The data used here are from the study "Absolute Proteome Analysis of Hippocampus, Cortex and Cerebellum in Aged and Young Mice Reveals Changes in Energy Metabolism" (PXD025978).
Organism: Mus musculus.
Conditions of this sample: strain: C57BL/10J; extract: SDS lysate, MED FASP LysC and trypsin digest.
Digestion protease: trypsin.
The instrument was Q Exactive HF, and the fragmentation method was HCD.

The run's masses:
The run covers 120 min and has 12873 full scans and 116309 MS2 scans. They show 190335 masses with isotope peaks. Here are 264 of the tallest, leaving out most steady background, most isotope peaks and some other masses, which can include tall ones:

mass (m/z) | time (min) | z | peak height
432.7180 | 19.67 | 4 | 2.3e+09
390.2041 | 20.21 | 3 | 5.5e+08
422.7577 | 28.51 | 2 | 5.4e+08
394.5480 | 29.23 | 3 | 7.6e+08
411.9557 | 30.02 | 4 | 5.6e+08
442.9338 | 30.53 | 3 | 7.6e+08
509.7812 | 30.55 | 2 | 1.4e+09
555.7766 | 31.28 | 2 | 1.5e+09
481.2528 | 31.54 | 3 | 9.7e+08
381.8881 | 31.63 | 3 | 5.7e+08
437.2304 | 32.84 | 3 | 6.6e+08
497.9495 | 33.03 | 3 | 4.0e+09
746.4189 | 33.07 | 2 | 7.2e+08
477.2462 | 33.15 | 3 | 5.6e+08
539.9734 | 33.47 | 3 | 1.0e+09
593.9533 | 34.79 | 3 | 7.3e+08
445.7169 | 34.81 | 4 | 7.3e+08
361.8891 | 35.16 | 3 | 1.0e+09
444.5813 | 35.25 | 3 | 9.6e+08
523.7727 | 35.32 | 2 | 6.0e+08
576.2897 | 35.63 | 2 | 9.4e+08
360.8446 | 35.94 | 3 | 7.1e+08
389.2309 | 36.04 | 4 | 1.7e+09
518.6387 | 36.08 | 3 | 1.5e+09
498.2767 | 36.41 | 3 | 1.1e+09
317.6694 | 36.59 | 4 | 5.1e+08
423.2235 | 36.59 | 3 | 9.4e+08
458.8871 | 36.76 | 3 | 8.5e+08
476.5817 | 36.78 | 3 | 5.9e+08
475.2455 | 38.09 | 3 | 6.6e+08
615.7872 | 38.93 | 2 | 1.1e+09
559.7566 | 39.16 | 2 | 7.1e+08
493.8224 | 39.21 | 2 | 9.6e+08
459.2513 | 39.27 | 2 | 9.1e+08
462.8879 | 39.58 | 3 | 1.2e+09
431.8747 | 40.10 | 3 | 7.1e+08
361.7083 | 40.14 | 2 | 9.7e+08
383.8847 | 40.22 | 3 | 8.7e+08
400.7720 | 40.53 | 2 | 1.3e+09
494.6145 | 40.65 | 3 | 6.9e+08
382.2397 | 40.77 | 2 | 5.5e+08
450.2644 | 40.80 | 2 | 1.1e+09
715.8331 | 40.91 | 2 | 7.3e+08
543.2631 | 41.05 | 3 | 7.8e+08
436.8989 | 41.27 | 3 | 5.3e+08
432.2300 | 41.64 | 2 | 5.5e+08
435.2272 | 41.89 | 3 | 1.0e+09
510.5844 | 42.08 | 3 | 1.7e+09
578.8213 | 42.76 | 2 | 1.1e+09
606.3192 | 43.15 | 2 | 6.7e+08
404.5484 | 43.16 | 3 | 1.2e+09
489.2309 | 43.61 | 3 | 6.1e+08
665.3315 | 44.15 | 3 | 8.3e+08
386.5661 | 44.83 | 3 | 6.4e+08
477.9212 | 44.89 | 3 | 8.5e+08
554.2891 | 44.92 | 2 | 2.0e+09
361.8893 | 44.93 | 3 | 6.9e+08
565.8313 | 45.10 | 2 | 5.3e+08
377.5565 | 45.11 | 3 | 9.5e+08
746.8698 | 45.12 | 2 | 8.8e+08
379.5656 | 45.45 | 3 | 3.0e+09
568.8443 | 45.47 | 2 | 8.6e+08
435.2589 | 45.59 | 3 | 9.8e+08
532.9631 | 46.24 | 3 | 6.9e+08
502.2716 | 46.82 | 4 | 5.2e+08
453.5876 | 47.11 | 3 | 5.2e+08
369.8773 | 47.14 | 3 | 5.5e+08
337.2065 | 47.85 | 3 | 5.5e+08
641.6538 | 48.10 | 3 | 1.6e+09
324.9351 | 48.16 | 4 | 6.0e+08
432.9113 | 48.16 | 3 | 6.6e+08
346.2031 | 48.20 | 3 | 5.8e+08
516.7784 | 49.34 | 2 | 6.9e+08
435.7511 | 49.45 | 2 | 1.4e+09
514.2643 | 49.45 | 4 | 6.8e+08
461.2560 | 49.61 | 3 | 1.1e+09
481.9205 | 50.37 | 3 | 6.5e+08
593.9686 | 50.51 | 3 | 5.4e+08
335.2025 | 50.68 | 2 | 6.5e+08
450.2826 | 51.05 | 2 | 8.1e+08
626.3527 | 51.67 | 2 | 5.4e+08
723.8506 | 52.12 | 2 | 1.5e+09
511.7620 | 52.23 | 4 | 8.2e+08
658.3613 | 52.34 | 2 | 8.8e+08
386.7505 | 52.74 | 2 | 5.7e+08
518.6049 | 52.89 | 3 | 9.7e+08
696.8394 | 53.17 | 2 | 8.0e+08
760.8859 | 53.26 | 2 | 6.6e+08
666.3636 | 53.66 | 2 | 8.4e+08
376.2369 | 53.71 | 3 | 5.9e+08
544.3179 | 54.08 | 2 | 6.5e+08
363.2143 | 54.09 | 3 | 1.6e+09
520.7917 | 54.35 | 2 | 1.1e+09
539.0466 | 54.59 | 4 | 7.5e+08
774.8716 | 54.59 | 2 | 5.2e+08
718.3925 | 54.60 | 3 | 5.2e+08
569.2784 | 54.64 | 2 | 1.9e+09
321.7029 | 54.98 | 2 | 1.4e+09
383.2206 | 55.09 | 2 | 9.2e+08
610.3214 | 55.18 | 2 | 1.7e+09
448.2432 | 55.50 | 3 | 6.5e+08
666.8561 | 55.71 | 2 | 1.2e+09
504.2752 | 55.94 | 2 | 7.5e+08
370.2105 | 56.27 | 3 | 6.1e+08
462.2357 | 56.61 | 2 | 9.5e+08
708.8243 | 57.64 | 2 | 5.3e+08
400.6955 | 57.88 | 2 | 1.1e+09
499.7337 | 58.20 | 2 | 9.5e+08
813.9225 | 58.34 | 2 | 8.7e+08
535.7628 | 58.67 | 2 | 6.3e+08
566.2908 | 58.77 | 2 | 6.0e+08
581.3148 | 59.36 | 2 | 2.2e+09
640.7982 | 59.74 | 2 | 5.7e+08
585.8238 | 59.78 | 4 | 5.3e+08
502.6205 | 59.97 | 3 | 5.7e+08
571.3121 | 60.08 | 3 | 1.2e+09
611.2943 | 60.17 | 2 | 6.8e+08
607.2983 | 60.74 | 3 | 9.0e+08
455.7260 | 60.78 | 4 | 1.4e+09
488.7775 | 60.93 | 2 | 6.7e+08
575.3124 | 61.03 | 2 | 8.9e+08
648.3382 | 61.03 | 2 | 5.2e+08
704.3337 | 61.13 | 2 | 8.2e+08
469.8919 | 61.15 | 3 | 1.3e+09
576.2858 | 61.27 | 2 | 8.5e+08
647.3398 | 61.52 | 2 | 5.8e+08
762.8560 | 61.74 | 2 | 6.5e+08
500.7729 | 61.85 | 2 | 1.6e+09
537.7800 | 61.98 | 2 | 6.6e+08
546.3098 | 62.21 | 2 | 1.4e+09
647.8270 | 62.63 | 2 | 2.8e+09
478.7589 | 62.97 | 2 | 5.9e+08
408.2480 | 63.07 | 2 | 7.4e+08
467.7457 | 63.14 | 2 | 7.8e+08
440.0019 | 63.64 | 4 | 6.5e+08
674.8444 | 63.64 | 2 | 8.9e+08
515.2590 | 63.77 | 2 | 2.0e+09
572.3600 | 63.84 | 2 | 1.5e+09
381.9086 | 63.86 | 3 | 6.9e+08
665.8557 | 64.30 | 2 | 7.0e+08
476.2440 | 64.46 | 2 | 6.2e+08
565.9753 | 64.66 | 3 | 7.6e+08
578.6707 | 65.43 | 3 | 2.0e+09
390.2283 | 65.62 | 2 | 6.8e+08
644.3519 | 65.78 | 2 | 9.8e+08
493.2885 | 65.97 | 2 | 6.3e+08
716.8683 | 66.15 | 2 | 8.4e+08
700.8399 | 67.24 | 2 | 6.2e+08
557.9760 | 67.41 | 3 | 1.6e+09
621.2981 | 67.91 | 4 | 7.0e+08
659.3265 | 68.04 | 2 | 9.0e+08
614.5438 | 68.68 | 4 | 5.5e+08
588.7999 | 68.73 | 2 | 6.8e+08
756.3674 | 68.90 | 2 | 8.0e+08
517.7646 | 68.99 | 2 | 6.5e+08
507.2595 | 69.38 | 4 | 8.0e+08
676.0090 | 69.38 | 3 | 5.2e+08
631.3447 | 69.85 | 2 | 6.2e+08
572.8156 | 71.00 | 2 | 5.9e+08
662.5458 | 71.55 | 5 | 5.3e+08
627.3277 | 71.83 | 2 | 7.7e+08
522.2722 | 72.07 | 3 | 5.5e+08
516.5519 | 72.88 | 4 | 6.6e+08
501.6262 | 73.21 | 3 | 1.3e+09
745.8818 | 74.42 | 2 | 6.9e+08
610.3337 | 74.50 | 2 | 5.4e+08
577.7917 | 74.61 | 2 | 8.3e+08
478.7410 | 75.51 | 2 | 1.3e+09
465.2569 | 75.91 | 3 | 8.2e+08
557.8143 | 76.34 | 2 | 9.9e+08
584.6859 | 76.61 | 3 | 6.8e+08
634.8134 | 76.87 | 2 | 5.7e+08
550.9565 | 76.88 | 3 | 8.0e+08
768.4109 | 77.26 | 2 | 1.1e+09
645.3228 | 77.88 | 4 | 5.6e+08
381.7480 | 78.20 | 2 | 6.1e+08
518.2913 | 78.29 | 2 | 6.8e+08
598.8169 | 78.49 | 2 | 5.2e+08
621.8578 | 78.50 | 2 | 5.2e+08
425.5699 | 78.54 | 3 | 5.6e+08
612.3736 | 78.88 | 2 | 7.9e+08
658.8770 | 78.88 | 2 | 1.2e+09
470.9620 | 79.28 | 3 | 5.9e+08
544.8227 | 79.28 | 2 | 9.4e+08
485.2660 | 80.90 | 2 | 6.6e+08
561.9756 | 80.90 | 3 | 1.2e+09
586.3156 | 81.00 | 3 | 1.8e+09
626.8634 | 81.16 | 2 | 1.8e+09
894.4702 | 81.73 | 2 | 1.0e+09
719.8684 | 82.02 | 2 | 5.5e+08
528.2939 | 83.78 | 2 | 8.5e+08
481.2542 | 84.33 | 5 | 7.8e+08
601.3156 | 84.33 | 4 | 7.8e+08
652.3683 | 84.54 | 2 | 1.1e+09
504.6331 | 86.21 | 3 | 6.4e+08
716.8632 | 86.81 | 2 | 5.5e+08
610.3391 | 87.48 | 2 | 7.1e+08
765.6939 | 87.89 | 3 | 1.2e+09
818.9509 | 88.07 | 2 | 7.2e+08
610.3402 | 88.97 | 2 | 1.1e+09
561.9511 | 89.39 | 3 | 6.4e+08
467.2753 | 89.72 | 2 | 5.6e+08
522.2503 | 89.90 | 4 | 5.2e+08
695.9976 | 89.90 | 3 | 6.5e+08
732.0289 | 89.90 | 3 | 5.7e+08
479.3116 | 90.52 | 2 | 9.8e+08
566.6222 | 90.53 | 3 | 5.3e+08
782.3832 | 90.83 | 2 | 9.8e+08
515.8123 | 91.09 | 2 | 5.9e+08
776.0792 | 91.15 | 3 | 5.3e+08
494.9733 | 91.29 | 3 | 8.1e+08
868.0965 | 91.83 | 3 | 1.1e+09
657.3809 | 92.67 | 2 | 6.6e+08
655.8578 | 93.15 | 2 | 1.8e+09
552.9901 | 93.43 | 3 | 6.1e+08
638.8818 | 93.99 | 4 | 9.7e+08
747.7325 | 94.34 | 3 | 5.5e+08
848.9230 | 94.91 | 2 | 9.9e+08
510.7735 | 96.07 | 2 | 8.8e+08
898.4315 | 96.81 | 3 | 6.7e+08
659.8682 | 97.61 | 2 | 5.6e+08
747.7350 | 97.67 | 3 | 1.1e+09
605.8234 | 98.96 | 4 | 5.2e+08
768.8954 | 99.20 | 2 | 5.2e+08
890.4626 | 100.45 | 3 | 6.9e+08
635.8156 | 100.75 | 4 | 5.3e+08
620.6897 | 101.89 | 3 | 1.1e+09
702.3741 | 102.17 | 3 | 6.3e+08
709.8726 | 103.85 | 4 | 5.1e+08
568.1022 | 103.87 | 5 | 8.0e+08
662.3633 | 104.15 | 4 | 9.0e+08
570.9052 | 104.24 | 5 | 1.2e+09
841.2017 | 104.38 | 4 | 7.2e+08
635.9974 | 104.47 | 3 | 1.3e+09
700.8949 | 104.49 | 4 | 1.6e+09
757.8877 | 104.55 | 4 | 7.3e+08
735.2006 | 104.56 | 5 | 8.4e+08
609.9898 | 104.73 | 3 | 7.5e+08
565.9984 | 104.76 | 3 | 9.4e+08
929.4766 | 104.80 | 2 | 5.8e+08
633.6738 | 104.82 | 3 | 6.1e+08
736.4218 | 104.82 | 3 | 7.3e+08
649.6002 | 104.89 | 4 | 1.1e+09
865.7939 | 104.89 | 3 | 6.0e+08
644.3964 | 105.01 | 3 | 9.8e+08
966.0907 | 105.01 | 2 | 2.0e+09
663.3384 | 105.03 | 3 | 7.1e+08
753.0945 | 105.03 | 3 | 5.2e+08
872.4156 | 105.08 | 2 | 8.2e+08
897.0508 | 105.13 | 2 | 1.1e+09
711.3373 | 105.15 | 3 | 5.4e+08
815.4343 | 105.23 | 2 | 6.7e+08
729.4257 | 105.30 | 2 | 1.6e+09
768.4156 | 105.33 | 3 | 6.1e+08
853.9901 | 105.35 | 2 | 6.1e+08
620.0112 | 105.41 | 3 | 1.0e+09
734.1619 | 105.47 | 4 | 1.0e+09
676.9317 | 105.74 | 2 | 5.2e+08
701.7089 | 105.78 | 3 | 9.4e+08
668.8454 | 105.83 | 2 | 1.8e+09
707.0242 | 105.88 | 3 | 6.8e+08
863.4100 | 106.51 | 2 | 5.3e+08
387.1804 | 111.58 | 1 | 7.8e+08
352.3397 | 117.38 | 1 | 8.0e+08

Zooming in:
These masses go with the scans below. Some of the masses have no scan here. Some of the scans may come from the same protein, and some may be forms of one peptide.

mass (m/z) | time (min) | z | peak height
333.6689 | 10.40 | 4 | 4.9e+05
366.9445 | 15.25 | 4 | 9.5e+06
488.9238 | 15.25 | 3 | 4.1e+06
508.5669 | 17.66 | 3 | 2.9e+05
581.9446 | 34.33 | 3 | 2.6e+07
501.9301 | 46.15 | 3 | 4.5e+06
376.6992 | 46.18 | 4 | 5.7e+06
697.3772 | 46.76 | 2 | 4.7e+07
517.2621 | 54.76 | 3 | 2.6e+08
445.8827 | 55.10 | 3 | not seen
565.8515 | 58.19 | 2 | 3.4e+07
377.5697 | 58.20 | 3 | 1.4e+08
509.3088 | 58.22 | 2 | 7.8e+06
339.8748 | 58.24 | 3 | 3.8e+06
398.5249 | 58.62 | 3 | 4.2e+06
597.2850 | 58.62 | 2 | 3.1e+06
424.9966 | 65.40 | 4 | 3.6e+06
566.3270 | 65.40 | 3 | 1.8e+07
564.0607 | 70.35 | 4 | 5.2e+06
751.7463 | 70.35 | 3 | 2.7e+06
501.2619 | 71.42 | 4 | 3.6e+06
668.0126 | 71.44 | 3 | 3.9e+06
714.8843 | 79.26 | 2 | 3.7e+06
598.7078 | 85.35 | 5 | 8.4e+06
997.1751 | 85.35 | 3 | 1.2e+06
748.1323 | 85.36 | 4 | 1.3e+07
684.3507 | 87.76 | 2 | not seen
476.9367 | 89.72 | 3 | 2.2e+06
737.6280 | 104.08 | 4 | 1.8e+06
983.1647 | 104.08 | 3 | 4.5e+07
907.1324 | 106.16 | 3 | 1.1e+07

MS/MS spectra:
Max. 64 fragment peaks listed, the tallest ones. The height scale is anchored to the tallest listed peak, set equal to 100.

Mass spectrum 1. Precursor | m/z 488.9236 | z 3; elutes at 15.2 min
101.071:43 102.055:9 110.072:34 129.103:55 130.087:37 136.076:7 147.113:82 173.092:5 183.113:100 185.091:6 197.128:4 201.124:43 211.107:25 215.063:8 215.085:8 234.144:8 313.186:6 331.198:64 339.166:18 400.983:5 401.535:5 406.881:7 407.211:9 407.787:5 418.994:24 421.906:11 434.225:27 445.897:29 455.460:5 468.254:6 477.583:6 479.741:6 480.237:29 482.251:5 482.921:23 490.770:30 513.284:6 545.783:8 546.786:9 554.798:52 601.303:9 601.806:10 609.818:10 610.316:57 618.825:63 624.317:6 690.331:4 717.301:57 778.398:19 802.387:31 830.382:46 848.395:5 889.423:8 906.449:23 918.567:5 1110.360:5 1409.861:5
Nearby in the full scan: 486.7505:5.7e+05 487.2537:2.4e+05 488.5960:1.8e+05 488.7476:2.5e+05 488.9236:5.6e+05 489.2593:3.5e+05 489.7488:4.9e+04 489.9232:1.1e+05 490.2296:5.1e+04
Shortlist:
1. EVQQIRDQHPSK | 99%
Ion assignments: 147.113 y1; 234.144 y2; 331.198 y3; 468.254 y4; 434.225 y7++; 490.770 y8++; 554.798 y9++; 618.825 y10++; 129.103 y1-H2O; 130.087 y1-NH3; 313.186 y3-H2O; 482.251 y8-NH3++; 545.783 y9-H2O++; 609.818 y10-H2O++; 610.316 y10-NH3++; 211.107 b2-H2O; 339.166 b3-H2O; 102.055 a1; 201.124 a2; 482.921 parent-H2O+++; 185.091 int PS; 101.071 Imm-Q; 110.072 Imm-H

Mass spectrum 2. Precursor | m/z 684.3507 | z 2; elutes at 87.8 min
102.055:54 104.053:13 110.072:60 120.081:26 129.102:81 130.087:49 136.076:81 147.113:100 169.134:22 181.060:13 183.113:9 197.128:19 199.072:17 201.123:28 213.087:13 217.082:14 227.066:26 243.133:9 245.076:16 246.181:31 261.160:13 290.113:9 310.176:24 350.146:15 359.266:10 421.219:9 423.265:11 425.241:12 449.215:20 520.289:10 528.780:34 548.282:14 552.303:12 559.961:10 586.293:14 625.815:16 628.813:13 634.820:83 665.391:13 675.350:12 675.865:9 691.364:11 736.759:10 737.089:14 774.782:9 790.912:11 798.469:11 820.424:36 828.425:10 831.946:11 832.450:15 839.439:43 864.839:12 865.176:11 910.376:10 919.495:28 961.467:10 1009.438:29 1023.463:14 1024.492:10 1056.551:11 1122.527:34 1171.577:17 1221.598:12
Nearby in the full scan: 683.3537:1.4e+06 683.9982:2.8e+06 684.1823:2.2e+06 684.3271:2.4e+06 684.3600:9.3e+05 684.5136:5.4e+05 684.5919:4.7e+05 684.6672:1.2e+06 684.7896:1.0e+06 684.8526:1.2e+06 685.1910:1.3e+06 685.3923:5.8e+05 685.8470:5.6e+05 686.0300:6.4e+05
Shortlist:
1. VPDHVNMSELVK | 90%
Ion assignments: 147.113 y1; 246.181 y2; 359.266 y3; 820.424 y7; 919.495 y8; 1056.551 y9; 528.780 y9++; 1171.577 y10; 586.293 y10++; 634.820 y11++; 197.128 b2; 449.215 b4; 548.282 b5; 1009.438 b9; 1122.527 b10; 1221.598 b11; 129.102 y1-H2O; 130.087 y1-NH3; 625.815 y11-H2O++; 169.134 a2; 421.219 a4; 520.289 a5; 675.350 parent-H2O++; 199.072 int SE-H2O; 213.087 int PD; 217.082 int SE; 243.133 int EL; 350.146 int PDH; 102.055 Imm-E; 104.053 Imm-M; 110.072 Imm-H

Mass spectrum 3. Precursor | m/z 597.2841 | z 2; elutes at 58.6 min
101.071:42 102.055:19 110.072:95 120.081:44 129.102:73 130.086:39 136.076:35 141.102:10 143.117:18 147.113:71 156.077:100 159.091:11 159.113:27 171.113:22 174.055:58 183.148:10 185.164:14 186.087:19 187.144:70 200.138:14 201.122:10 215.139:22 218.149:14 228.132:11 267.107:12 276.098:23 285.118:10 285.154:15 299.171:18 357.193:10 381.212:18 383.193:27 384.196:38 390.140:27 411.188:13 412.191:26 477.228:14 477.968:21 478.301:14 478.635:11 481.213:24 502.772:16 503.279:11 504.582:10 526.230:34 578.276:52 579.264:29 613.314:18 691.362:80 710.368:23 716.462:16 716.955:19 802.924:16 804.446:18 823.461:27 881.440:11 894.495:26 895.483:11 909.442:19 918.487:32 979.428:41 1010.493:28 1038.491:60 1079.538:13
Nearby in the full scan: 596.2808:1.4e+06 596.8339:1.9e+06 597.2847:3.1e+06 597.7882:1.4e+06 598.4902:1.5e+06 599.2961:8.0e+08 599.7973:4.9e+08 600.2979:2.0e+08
Shortlist:
1. TLEDRFFEH | 95%
Ion assignments: 156.077 y1; 285.118 y2; 579.264 y4; 979.428 y7; 215.139 b2; 909.442 b7; 1038.491 b8; 267.107 y2-H2O; 481.213 y7-H2O++; 187.144 a2; 1010.493 a8; 102.055 Imm-E; 110.072 Imm-H; 120.081 Imm-F

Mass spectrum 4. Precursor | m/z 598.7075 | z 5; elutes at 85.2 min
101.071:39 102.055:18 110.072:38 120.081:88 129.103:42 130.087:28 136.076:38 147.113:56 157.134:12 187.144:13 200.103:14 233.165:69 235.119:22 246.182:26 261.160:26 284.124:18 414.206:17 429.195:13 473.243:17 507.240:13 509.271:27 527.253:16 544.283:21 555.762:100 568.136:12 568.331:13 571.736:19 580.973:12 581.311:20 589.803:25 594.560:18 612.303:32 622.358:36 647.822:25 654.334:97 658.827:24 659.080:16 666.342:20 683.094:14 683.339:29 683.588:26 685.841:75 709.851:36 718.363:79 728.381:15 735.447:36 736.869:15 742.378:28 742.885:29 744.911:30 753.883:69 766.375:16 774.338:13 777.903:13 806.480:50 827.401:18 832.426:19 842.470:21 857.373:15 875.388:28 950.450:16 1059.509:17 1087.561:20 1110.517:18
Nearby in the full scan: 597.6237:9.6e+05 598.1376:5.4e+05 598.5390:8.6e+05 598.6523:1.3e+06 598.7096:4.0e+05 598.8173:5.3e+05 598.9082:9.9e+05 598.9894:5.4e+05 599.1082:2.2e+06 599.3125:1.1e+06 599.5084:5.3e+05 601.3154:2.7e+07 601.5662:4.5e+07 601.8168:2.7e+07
Shortlist:
1. LFPHCGRLYPEGLAQLARADDYEQVK | 90%
Ion assignments: 147.113 y1; 246.182 y2; 666.342 y5; 654.334 y11++; 718.363 y12++; 753.883 y13++; 832.426 y22+++; 261.160 b2; 1087.561 b9; 544.283 b9++; 685.841 b12++; 742.378 b13++; 777.903 b14++; 129.103 y1-H2O; 130.087 y1-NH3; 709.851 y12-NH3++; 233.165 a2; 200.103 int AQ; 235.119 int PH; 284.124 int PEG; 101.071 Imm-Q; 102.055 Imm-E; 110.072 Imm-H; 120.081 Imm-F; 136.076 Imm-Y; 742.885 b13++ M+1

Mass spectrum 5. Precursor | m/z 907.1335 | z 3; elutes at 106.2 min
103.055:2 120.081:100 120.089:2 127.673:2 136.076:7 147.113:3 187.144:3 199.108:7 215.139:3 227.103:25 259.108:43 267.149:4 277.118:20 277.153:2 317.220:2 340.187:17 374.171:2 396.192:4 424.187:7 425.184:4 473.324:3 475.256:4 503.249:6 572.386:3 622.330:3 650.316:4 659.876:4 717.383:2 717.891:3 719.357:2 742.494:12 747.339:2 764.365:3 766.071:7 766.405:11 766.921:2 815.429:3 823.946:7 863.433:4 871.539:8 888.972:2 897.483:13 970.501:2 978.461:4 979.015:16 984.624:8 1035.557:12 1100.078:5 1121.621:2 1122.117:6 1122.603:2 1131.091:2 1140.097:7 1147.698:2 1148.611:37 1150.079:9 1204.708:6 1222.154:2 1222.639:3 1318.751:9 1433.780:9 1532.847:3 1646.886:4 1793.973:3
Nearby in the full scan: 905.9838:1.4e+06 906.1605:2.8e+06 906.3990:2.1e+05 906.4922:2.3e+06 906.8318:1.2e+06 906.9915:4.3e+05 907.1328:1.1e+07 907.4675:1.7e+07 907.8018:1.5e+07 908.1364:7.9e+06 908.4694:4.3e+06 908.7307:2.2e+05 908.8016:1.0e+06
Shortlist:
1. [Acetyl]-SFFPELYFNVDNGYLEGLVRGLK | 99%
Ion assignments: 147.113 y1; 317.220 y3; 473.324 y4; 572.386 y5; 742.494 y7; 871.539 y8; 984.624 y9; 1147.698 y10; 1204.708 y11; 1318.751 y12; 659.876 y12++; 1433.780 y13; 717.383 y13++; 1532.847 y14; 766.921 y14++; 1646.886 y15; 823.946 y15++; 1793.973 y16; 897.483 y16++; 979.015 y17++; 1035.557 y18++; 1100.078 y19++; 1148.611 y20++; 766.071 y20+++; 1222.154 y21++; 277.118 b2; 424.187 b3; 815.429 y15-NH3++; 888.972 y16-NH3++; 970.501 y17-NH3++; 1140.097 y20-NH3++; 259.108 b2-H2O; 396.192 a3; 199.108 int PE-CO; 227.103 int PE; 277.153 int LY; 340.187 int PEL; 374.171 int FPE; 425.184 int YFN; 503.249 int PELY; 650.316 int PELYF; 764.365 int PELYFN; 120.081 Imm-F; 136.076 Imm-Y; 766.405 y20+++ M+1

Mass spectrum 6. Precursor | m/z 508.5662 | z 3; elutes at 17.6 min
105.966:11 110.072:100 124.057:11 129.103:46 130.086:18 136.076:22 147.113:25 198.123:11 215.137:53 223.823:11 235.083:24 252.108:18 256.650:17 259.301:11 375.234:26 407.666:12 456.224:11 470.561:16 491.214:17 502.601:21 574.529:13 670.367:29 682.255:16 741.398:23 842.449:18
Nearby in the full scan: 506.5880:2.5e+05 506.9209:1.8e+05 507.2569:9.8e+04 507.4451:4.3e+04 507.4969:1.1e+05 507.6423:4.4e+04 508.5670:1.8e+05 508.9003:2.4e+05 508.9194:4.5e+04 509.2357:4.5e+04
Shortlist:
1. NHDDEATAGTHLSR | 90%
Ion assignments: 375.234 y3; 256.650 y4++; 670.367 y6; 741.398 y7; 842.449 y8; 252.108 b2; 235.083 b2-NH3; 110.072 Imm-H

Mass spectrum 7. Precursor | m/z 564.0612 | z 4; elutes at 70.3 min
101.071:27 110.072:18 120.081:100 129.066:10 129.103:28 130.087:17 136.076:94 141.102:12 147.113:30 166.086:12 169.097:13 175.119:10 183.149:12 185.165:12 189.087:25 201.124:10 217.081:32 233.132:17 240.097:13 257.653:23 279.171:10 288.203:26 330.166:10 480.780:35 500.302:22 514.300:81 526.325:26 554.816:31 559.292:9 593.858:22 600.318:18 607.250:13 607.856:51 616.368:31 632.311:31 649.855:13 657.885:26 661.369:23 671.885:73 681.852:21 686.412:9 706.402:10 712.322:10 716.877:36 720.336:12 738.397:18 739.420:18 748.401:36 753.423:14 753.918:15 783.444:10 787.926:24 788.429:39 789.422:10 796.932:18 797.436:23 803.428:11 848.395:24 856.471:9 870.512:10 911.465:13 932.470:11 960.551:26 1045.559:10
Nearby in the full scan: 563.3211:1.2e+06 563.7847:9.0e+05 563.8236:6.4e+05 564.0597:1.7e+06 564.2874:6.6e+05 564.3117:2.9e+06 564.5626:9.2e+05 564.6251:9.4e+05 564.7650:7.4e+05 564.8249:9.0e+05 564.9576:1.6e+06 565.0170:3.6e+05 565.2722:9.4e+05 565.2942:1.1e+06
Shortlist:
1. VVPRRTLATGYQYSFPELR | 90%
Ion assignments: 175.119 y1; 288.203 y2; 514.300 y4; 257.653 y4++; 661.369 y5; 748.401 y6; 911.465 y7; 526.325 b10++; 607.856 b11++; 671.885 b12++; 753.423 b13++; 796.932 b14++; 787.926 b14-H2O++; 101.071 Imm-Q; 120.081 Imm-F; 136.076 Imm-Y; 753.918 b13++ M+1; 788.429 b14-H2O++ M+1; 797.436 b14++ M+1
Further peaks fit a co-eluting peptide: SELVAM[Oxidation]LEEEELRK, charge 3, m/z 564.62; its peaks: 147.113 y1; 217.081 b2; 330.166 b3; 803.428 y6; 932.470 y7; 1045.559 y8

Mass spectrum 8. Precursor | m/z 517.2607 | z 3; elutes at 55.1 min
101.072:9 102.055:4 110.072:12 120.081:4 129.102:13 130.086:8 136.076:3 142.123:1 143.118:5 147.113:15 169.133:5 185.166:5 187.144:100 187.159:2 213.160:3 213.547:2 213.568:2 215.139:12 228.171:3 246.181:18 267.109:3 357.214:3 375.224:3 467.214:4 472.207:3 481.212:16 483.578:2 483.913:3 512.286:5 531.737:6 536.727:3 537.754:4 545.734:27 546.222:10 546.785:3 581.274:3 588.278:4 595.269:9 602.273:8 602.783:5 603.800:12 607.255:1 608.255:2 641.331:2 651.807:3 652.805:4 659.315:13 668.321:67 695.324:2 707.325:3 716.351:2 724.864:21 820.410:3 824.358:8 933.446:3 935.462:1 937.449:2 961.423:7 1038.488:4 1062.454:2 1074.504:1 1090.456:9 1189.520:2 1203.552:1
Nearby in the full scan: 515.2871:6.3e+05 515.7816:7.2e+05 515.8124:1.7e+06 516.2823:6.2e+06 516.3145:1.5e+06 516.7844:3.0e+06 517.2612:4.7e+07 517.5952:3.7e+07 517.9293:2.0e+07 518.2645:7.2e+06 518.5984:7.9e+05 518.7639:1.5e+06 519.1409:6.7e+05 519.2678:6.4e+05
Against scan 3, this peptide measures about 356.21 Da heavier. The peaks in common include scan 3's b2 and b8. Shifted by that mass: that scan's y1 to 512.286 (y4 here), y2 to 641.331 (y5 here), y4 to 935.462 (y7 here).
Shortlist:
1. TLEDRFFEHEVK | 99%
Ion assignments: 147.113 y1; 246.181 y2; 375.224 y3; 512.286 y4; 641.331 y5; 935.462 y7; 603.800 y9++; 668.321 y10++; 724.864 y11++; 483.578 y11+++; 215.139 b2; 1038.488 b8; 588.278 b9++; 652.805 b10++; 129.102 y1-H2O; 130.086 y1-NH3; 228.171 y2-H2O; 357.214 y3-H2O; 659.315 y10-H2O++; 716.351 y11-NH3++; 187.144 a2; 267.109 int EH; 102.055 Imm-E; 110.072 Imm-H; 120.081 Imm-F; 483.913 y11+++ M+1

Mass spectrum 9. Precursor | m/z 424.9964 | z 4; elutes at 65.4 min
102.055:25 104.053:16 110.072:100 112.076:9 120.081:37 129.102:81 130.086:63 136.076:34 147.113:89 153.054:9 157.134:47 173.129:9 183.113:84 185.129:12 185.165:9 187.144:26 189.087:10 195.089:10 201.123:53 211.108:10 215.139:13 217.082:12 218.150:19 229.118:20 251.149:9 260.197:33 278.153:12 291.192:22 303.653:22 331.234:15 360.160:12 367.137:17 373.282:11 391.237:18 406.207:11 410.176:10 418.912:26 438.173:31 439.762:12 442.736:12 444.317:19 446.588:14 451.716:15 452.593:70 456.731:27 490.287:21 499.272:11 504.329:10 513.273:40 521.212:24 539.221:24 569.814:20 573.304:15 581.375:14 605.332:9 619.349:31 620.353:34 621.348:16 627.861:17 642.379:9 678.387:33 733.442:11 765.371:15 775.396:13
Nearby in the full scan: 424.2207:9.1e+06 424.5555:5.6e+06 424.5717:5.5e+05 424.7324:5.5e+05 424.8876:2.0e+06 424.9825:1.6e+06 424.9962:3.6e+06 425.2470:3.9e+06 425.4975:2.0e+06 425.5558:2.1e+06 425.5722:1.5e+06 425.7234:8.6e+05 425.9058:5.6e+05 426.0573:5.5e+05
Shortlist:
1. EVLTSRLDTTHLLAK | 99%
Ion assignments: 147.113 y1; 218.150 y2; 331.234 y3; 444.317 y4; 581.375 y5; 291.192 y5++; 627.861 y11++; 418.912 y11+++; 678.387 y12++; 452.593 y12+++; 490.287 y13+++; 229.118 b2; 129.102 y1-H2O; 130.086 y1-NH3; 619.349 y11-NH3++; 211.108 b2-H2O; 391.237 b7-H2O++; 499.272 b9-H2O++; 102.055 a1; 201.123 a2; 157.134 int LA-CO; 185.129 int LA; 187.144 int LT-CO; 189.087 int TS; 215.139 int LT; 217.082 int DT; 251.149 int HL; 110.072 Imm-H

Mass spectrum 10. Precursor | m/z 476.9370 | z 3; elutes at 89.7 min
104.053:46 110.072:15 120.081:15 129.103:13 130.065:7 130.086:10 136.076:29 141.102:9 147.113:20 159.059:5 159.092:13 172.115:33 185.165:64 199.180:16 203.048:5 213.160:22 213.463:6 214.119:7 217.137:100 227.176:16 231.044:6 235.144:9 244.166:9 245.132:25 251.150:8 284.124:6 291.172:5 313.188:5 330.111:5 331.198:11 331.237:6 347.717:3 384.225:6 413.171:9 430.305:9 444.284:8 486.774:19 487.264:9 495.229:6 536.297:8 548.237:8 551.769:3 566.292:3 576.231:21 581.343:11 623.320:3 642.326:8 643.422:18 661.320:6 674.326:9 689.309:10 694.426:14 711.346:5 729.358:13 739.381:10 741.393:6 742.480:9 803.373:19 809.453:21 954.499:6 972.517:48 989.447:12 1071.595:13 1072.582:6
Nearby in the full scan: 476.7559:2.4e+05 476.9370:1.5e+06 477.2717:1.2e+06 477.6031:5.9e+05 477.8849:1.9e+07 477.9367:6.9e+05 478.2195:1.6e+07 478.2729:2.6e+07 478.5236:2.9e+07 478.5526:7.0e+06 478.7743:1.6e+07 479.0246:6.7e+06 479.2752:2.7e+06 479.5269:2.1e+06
Shortlist:
1. MLLVYDLHLSPK | 99%
Ion assignments: 147.113 y1; 244.166 y2; 331.198 y3; 444.284 y4; 581.343 y5; 291.172 y5++; 694.426 y6; 347.717 y6++; 809.453 y7; 972.517 y8; 1071.595 y9; 536.297 y9++; 245.132 b2; 129.103 y1-H2O; 130.086 y1-NH3; 313.188 y3-H2O; 954.499 y8-H2O; 217.137 a2; 185.165 int LV-CO; 199.180 int LL-CO; 213.160 int LV; 227.176 int LL; 251.150 int LH; 104.053 Imm-M; 110.072 Imm-H; 136.076 Imm-Y

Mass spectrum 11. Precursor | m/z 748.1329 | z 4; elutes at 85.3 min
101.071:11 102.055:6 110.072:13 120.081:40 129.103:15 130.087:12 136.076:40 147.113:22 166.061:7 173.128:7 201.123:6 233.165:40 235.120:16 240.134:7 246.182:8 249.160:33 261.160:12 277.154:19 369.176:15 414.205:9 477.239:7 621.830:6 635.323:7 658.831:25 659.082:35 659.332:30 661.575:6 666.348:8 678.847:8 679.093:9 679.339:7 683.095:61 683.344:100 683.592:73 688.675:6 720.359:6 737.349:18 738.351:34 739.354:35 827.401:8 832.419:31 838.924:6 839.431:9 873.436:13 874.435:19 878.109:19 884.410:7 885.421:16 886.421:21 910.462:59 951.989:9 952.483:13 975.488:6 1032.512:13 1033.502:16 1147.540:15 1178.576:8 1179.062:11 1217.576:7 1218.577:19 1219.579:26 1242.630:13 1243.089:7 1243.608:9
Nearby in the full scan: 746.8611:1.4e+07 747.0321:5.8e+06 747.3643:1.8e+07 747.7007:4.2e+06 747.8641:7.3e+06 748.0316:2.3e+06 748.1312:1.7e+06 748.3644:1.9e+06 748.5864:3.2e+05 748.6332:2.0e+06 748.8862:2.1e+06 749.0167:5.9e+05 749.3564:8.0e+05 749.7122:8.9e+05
The same neutral mass as scan 4, in a different charge state and at about the same time. The peaks in common include that scan's b2, y1, y2, y5 and y22+++.
Shortlist:
1. LFPHCGRLYPEGLAQLARADDYEQVK | 90%
Ion assignments: 147.113 y1; 246.182 y2; 666.348 y5; 838.924 y15++; 951.989 y17++; 1033.502 y18++; 832.419 y22+++; 878.109 y23+++; 658.831 y23++++; 910.462 y24+++; 683.095 y24++++; 261.160 b2; 129.103 y1-H2O; 130.087 y1-NH3; 233.165 a2; 101.071 Imm-Q; 102.055 Imm-E; 110.072 Imm-H; 120.081 Imm-F; 136.076 Imm-Y; 659.082 y23++++ M+1; 659.332 y23++++ M+2; 683.344 y24++++ M+1; 683.592 y24++++ M+2; 839.431 y15++ M+1; 952.483 y17++ M+1

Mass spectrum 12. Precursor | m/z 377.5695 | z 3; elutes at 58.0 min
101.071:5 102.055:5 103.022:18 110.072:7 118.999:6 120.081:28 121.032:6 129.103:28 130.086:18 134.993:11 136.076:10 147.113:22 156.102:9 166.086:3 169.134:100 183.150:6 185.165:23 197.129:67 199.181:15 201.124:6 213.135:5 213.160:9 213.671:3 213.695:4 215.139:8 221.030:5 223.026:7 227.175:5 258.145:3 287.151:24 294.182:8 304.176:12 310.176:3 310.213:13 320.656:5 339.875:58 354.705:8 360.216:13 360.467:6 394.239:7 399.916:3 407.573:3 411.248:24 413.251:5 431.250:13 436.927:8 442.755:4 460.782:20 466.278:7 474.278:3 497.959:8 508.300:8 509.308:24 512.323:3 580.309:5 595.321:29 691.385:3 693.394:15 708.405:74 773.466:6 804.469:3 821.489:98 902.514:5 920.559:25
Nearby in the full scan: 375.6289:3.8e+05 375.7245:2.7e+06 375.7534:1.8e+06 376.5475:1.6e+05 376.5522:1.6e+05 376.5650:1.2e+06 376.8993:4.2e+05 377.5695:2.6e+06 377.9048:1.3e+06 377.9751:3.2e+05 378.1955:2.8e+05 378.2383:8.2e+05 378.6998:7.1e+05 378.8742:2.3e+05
Shortlist:
1. IPVIIERYK | 99%
Ion assignments: 147.113 y1; 310.176 y2; 466.278 y3; 595.321 y4; 708.405 y5; 354.705 y5++; 821.489 y6; 411.248 y6++; 920.559 y7; 460.782 y7++; 509.308 y8++; 339.875 y8+++; 310.213 b3; 129.103 y1-H2O; 130.086 y1-NH3; 691.385 y5-NH3; 804.469 y6-NH3; 183.150 a2; 512.323 int IIER; 102.055 Imm-E; 136.076 Imm-Y

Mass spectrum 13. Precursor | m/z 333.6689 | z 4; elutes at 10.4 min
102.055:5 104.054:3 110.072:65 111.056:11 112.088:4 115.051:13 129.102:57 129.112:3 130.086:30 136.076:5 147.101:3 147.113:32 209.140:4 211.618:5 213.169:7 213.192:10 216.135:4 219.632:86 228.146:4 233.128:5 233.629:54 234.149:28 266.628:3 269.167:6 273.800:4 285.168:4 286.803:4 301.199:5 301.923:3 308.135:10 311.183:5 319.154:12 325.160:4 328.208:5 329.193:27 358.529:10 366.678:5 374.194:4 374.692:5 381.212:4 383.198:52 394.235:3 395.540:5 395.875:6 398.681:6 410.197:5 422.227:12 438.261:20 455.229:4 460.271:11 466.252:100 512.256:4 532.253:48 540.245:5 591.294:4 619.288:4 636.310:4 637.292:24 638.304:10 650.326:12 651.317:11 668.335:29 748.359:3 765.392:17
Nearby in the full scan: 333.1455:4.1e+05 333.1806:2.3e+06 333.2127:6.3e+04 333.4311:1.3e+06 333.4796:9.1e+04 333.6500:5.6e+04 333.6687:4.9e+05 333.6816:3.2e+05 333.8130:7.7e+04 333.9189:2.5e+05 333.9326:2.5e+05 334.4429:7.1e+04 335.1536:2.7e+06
Shortlist: none found

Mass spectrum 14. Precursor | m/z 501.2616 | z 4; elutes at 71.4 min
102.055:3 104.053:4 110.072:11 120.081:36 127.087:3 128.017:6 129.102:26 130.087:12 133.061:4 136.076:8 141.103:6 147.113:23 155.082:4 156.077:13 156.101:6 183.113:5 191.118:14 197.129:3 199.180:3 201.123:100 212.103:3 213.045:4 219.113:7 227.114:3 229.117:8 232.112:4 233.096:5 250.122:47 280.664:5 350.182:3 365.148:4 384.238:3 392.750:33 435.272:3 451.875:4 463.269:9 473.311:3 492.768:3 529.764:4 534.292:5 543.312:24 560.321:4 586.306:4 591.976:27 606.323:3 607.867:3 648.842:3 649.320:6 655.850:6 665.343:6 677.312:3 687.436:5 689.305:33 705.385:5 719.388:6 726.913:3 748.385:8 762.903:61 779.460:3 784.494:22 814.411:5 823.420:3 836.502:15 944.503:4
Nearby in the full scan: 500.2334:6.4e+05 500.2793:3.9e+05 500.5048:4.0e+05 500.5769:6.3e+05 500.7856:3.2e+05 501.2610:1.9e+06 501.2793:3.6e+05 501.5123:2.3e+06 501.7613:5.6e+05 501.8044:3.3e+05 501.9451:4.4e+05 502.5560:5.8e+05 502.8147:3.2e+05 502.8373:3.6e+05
Shortlist:
1. DISCLNRDPARVVVVDCK | 90%
Ion assignments: 147.113 y1; 250.122 y2; 365.148 y3; 543.312 y10++; 591.976 y16+++; 229.117 b2; 129.102 y1-H2O; 130.087 y1-NH3; 232.112 y2-H2O; 233.096 y2-NH3; 201.123 a2; 384.238 int LNR

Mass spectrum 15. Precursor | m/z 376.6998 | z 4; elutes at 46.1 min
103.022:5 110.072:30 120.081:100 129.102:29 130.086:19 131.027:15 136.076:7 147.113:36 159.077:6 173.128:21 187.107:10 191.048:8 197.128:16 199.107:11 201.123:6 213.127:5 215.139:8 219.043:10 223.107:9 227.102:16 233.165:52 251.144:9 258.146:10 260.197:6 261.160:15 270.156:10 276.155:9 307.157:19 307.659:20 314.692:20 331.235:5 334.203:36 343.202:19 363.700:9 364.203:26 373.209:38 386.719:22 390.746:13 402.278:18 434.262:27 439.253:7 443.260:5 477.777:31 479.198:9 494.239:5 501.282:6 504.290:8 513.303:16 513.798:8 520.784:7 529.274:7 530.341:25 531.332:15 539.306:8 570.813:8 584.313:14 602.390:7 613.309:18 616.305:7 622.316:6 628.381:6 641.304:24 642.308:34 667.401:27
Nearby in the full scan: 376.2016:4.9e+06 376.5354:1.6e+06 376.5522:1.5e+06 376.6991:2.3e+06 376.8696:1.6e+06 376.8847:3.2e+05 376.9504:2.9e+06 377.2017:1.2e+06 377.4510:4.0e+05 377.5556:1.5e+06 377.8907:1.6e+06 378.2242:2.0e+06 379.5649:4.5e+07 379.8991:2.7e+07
Shortlist:
1. FICDASSLHQVRK | 99%
Ion assignments: 147.113 y1; 402.278 y3; 530.341 y4; 667.401 y5; 334.203 y5++; 390.746 y6++; 434.262 y7++; 477.777 y8++; 513.303 y9++; 570.813 y10++; 622.316 y11++; 261.160 b2; 479.198 b4; 129.102 y1-H2O; 130.086 y1-NH3; 504.290 y9-H2O++; 613.309 y11-H2O++; 233.165 a2; 159.077 int AS; 173.128 int SL-CO; 191.048 int CD-CO; 201.123 int SL; 219.043 int CD; 110.072 Imm-H; 120.081 Imm-F
Further peaks fit a co-eluting peptide: ERSGVSLAALK, charge 3, m/z 377.56; its peaks: 260.197 y2; 331.235 y3; 529.274 b5; 602.390 y6; 616.305 b6

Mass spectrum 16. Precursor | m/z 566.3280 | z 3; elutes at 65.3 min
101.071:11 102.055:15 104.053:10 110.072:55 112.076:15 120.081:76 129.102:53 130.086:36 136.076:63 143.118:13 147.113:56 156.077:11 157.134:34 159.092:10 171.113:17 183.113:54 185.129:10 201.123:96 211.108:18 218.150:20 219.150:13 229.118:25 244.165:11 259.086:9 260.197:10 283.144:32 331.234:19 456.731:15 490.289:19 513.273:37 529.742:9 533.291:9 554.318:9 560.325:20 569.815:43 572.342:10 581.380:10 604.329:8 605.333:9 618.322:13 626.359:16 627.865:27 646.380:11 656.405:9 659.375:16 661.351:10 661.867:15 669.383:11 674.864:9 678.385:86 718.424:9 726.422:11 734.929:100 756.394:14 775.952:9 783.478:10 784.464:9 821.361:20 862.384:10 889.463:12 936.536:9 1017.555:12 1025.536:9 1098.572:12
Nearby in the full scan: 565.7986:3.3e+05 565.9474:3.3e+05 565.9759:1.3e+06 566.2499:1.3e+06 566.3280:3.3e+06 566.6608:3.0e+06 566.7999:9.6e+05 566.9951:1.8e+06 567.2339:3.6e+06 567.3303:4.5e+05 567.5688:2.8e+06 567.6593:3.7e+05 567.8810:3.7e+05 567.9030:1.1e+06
Same neutral mass as scan 9, in a different charge state and at about the same time. Shared peaks include that scan's b2, y1, y2, y3, y5, y11++, y12++ and y13+++.
Shortlist:
1. EVLTSRLDTTHLLAK | 99%
Ion assignments: 147.113 y1; 218.150 y2; 331.234 y3; 581.380 y5; 783.478 y7; 627.865 y11++; 678.385 y12++; 734.929 y13++; 490.289 y13+++; 784.464 y14++; 229.118 b2; 129.102 y1-H2O; 130.086 y1-NH3; 669.383 y12-H2O++; 726.422 y13-NH3++; 775.952 y14-NH3++; 211.108 b2-H2O; 1098.572 b10-H2O; 618.322 b11-H2O++; 674.864 b12-H2O++; 102.055 a1; 201.123 a2; 560.325 parent-H2O+++; 157.134 int LA-CO; 185.129 int LA; 110.072 Imm-H

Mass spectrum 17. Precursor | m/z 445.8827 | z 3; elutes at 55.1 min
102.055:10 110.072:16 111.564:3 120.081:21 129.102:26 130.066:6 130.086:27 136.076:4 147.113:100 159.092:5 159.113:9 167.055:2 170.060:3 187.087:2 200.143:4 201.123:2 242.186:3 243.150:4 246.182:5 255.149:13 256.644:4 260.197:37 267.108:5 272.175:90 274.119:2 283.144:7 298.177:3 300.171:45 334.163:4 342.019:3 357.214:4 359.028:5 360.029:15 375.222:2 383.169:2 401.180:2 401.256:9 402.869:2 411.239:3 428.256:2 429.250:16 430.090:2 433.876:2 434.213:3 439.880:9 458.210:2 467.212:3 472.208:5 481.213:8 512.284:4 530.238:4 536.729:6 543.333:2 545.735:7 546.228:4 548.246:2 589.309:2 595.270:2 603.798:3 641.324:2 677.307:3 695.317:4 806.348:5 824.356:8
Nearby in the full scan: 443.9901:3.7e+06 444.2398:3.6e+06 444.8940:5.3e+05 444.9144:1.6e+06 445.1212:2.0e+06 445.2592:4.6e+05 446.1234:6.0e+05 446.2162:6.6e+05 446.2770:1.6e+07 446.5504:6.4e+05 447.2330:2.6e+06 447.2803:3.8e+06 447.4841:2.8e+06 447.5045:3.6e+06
Relative to scan 8, the neutral mass is about 214.13 Da lighter. Recurring here: that scan's y1, y2, y3, y4, y5 and y9++. Moved by the same mass, divided by the ion's charge: scan 8's b8 to 824.356 (b6 here), b9++ to 481.213 (b7++ here), b10++ to 545.735 (b8++ here).
Shortlist:
1. EDRFFEHEVK | 99%
Ion assignments: 147.113 y1; 246.182 y2; 375.222 y3; 512.284 y4; 256.644 y4++; 641.324 y5; 603.798 y9++; 402.869 y9+++; 401.180 b3; 548.246 b4; 695.317 b5; 824.356 b6; 481.213 b7++; 545.735 b8++; 595.270 b9++; 129.102 y1-H2O; 130.086 y1-NH3; 357.214 y3-H2O; 383.169 b3-H2O; 530.238 b4-H2O; 677.307 b5-H2O; 806.348 b6-H2O; 472.208 b7-H2O++; 536.729 b8-H2O++; 102.055 a1; 439.880 parent-H2O+++; 267.108 int EH; 110.072 Imm-H; 120.081 Imm-F

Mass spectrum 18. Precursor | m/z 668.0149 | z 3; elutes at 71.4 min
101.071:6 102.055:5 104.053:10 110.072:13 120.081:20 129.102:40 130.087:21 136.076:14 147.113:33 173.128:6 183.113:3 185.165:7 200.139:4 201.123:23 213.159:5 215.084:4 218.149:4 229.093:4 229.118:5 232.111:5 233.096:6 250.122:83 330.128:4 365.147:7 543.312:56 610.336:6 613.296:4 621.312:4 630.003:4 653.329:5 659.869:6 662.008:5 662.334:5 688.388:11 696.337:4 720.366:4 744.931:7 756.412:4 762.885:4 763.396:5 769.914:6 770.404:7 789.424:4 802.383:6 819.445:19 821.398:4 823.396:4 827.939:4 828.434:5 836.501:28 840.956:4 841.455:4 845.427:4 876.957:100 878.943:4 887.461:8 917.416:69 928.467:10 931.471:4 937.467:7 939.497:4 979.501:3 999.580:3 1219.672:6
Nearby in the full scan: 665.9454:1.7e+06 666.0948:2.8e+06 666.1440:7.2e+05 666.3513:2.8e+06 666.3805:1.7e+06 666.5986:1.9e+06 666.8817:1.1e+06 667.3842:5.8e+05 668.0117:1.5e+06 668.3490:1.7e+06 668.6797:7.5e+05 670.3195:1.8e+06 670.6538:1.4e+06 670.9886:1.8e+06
The same neutral mass as scan 14, at another charge and at about the same time. The peaks in common include that scan's b2, y1, y2, y3 and y10++.
Shortlist:
1. DISCLNRDPARVVVVDCK | 99%
Ion assignments: 147.113 y1; 250.122 y2; 365.147 y3; 543.312 y10++; 887.461 y16++; 229.118 b2; 802.383 b7; 917.416 b8; 621.312 b11++; 720.366 b13++; 769.914 b14++; 819.445 b15++; 876.957 b16++; 928.467 b17++; 129.102 y1-H2O; 130.087 y1-NH3; 232.111 y2-H2O; 233.096 y2-NH3; 878.943 y16-NH3++; 201.123 a2; 662.008 parent-H2O+++; 662.334 parent-NH3+++

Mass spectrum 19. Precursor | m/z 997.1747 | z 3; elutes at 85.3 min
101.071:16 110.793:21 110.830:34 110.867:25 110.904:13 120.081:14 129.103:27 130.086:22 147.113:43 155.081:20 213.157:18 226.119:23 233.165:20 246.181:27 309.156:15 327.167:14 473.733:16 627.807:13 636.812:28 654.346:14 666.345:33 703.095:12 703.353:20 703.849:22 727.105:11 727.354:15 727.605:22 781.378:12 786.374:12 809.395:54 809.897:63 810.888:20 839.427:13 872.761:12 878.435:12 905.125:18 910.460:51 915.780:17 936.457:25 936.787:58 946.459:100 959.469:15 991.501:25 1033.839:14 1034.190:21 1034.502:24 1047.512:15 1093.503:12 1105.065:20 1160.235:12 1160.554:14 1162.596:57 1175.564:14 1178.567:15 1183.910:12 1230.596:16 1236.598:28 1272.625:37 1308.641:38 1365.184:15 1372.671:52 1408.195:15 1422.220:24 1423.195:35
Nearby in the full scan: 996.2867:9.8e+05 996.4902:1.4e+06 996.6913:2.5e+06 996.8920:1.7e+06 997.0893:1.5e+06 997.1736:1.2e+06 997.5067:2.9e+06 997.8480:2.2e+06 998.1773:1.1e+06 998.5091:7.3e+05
Same neutral mass as scan 11, in a different charge state and at about the same time. Recurring here: that scan's y1, y2, y5 and y24+++.
Shortlist:
1. LFPHCGRLYPEGLAQLARADDYEQVK | 90%
Ion assignments: 147.113 y1; 246.181 y2; 666.345 y5; 781.378 y6; 654.346 y11++; 1365.184 y24++; 910.460 y24+++; 1105.065 b20++; 1162.596 b21++; 1308.641 b23++; 1372.671 b24++; 1422.220 b25++; 129.103 y1-H2O; 130.086 y1-NH3; 233.165 a2; 991.501 parent-NH3+++; 101.071 Imm-Q; 120.081 Imm-F

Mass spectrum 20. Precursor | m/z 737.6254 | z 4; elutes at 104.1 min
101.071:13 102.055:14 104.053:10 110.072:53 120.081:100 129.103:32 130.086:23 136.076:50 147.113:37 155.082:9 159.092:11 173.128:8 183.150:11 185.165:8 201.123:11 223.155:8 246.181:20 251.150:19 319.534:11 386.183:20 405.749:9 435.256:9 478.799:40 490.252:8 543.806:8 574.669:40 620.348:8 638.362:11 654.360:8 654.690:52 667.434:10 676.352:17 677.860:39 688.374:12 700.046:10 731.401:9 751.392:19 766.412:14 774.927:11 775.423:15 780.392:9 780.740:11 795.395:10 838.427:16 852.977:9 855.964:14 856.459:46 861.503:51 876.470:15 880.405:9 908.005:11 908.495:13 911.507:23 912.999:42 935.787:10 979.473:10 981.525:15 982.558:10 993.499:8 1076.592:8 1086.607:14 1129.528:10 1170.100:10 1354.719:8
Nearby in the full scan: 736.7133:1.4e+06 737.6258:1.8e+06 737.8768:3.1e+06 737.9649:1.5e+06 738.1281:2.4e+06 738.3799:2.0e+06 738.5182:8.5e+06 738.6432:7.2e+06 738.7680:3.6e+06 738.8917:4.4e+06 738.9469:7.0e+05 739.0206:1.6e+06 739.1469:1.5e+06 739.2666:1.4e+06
Shortlist:
1. LHLQSTDYGNFLANEASPLTVSVIDDK | 90%
Ion assignments: 147.113 y1; 490.252 y4; 676.352 y6; 775.423 y7; 876.470 y8; 1086.607 y10; 543.806 y10++; 251.150 b2; 795.395 b7; 1129.528 b10; 129.103 y1-H2O; 130.086 y1-NH3; 223.155 a2; 101.071 Imm-Q; 102.055 Imm-E; 110.072 Imm-H; 120.081 Imm-F; 136.076 Imm-Y

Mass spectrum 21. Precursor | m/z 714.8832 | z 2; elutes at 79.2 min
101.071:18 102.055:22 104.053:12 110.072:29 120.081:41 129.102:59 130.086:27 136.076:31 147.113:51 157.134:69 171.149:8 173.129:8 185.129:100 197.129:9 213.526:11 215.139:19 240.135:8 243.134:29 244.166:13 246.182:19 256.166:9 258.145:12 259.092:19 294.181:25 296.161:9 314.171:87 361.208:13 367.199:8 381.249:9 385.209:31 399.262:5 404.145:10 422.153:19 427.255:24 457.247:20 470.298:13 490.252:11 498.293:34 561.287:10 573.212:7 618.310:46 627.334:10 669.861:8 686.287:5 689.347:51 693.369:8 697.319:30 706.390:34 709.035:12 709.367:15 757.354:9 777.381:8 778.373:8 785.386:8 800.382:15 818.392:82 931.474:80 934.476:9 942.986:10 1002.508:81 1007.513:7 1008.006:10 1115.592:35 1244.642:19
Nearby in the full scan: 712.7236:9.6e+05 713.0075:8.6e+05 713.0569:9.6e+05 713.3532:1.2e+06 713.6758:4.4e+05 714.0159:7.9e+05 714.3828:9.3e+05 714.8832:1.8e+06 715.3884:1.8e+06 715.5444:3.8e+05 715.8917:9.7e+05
Shortlist:
1. ALELAIEAGAEDVK | 99%
Ion assignments: 147.113 y1; 246.182 y2; 361.208 y3; 490.252 y4; 561.287 y5; 618.310 y6; 689.347 y7; 818.392 y8; 931.474 y9; 1002.508 y10; 1115.592 y11; 1244.642 y12; 185.129 b2; 314.171 b3; 427.255 b4; 498.293 b5; 129.102 y1-H2O; 130.086 y1-NH3; 800.382 y8-H2O; 296.161 b3-H2O; 157.134 a2; 399.262 a4; 470.298 a5; 215.139 int LE-CO; 243.134 int LE; 385.209 int AIEA; 102.055 Imm-E

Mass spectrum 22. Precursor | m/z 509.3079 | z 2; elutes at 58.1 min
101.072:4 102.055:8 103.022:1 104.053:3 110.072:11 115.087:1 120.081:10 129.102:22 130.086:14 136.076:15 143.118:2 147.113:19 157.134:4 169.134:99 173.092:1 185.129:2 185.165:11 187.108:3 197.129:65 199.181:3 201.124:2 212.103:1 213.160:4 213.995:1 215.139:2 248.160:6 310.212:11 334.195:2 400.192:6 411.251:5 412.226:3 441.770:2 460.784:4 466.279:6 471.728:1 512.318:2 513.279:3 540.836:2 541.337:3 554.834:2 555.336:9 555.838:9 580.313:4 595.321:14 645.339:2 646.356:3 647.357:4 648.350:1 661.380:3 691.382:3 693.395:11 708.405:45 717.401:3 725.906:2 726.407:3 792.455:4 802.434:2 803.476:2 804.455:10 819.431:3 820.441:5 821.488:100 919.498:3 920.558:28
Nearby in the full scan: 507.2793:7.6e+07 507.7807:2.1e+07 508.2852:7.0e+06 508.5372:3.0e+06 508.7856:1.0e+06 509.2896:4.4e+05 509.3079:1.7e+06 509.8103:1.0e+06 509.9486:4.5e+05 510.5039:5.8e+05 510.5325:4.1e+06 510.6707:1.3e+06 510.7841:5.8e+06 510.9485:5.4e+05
Relative to scan 12, the neutral mass is about 113.09 Da lighter. The two peak together, so the shorter may have broken off the longer in the ion source. The peaks in common include that scan's y1, y3, y4, y5, y6, y6++, y7 and y7++. Moved by the same mass: scan 12's b3 to 197.129 (b2 here).
Shortlist:
1. PVIIERYK | 99%
Ion assignments: 147.113 y1; 466.279 y3; 595.321 y4; 708.405 y5; 821.488 y6; 411.251 y6++; 920.558 y7; 460.784 y7++; 197.129 b2; 310.212 b3; 129.102 y1-H2O; 130.086 y1-NH3; 691.382 y5-NH3; 803.476 y6-H2O; 804.455 y6-NH3; 169.134 a2; 185.165 int VI-CO; 213.160 int VI; 512.318 int IIER; 102.055 Imm-E; 136.076 Imm-Y

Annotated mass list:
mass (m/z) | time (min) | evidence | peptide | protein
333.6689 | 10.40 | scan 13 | unknown | -
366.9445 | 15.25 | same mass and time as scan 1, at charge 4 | EVQQIRDQHPSK | Map1lc3a
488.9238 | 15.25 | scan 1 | EVQQIRDQHPSK | Map1lc3a
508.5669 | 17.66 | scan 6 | NHDDEATAGTHLSR | Larp6
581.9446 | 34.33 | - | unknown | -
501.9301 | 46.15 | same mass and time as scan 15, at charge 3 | FICDASSLHQVRK | Taco1
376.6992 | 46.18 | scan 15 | FICDASSLHQVRK | Taco1
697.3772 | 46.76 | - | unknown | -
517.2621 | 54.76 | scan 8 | TLEDRFFEHEVK | Atp6v0d1
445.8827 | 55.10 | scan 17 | EDRFFEHEVK | Atp6v0d1
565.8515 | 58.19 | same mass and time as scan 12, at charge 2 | IPVIIERYK | Map1lc3a (or a close relative)
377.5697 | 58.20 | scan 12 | IPVIIERYK | Map1lc3a (or a close relative)
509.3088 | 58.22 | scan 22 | PVIIERYK | Map1lc3a (or a close relative)
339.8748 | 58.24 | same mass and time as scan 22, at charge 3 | PVIIERYK | Map1lc3a (or a close relative)
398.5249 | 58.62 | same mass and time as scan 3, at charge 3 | TLEDRFFEH | Atp6v0d1
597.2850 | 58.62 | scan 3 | TLEDRFFEH | Atp6v0d1
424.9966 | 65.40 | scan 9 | EVLTSRLDTTHLLAK | Sdr39u1
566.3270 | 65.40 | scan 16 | EVLTSRLDTTHLLAK | Sdr39u1
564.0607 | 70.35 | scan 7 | VVPRRTLATGYQYSFPELR | Sdr39u1
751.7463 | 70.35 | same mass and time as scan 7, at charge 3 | VVPRRTLATGYQYSFPELR | Sdr39u1
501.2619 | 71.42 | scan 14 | DISCLNRDPARVVVVDCK | Timm50
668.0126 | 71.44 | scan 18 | DISCLNRDPARVVVVDCK | Timm50
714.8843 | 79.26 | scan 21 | ALELAIEAGAEDVK | Taco1
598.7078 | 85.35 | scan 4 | LFPHCGRLYPEGLAQLARADDYEQVK | Atp6v0d1
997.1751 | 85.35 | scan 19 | LFPHCGRLYPEGLAQLARADDYEQVK | Atp6v0d1
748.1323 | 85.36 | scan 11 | LFPHCGRLYPEGLAQLARADDYEQVK | Atp6v0d1
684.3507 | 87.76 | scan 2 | VPDHVNMSELVK | Map1lc3a
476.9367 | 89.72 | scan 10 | MLLVYDLHLSPK | Larp6
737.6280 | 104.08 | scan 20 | LHLQSTDYGNFLANEASPLTVSVIDDK | Atp6v0d1
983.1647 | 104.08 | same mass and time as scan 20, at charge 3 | LHLQSTDYGNFLANEASPLTVSVIDDK | Atp6v0d1
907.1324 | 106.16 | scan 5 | [Acetyl]-SFFPELYFNVDNGYLEGLVRGLK | Atp6v0d1

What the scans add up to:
- Scans 1, 2, 12 and 22: 4 peptides of Microtubule-associated protein 1 light chain 3 alpha (Map1lc3a, Q91VR7). These scans cover residues 19-39 and 54-65 of its 121 residues. 2 of the peptides could also come from a close relative.
- Scans 3, 4, 5, 8, 11, 17, 19 and 20: 6 peptides of V-type proton ATPase subunit d 1 (Atp6v0d1, P51863). These scans cover residues 2-24, 47-73, 240-265 and 289-300 of its 351 residues.
- Scans 6 and 10: 2 peptides of La-related protein 6 (Larp6, Q8BN59). These scans cover residues 185-196 and 305-318 of its 492 residues.
- Scans 7, 9 and 16: 2 peptides of Epimerase family protein SDR39U1 (Sdr39u1, Q5M8N4). These scans cover residues 77-91 and 267-285 of its 293 residues.
- Scans 15 and 21: 2 peptides of Translational activator of cytochrome c oxidase 1 (Taco1, Q8K0Z7). These scans cover residues 203-216 and 229-241 of its 294 residues.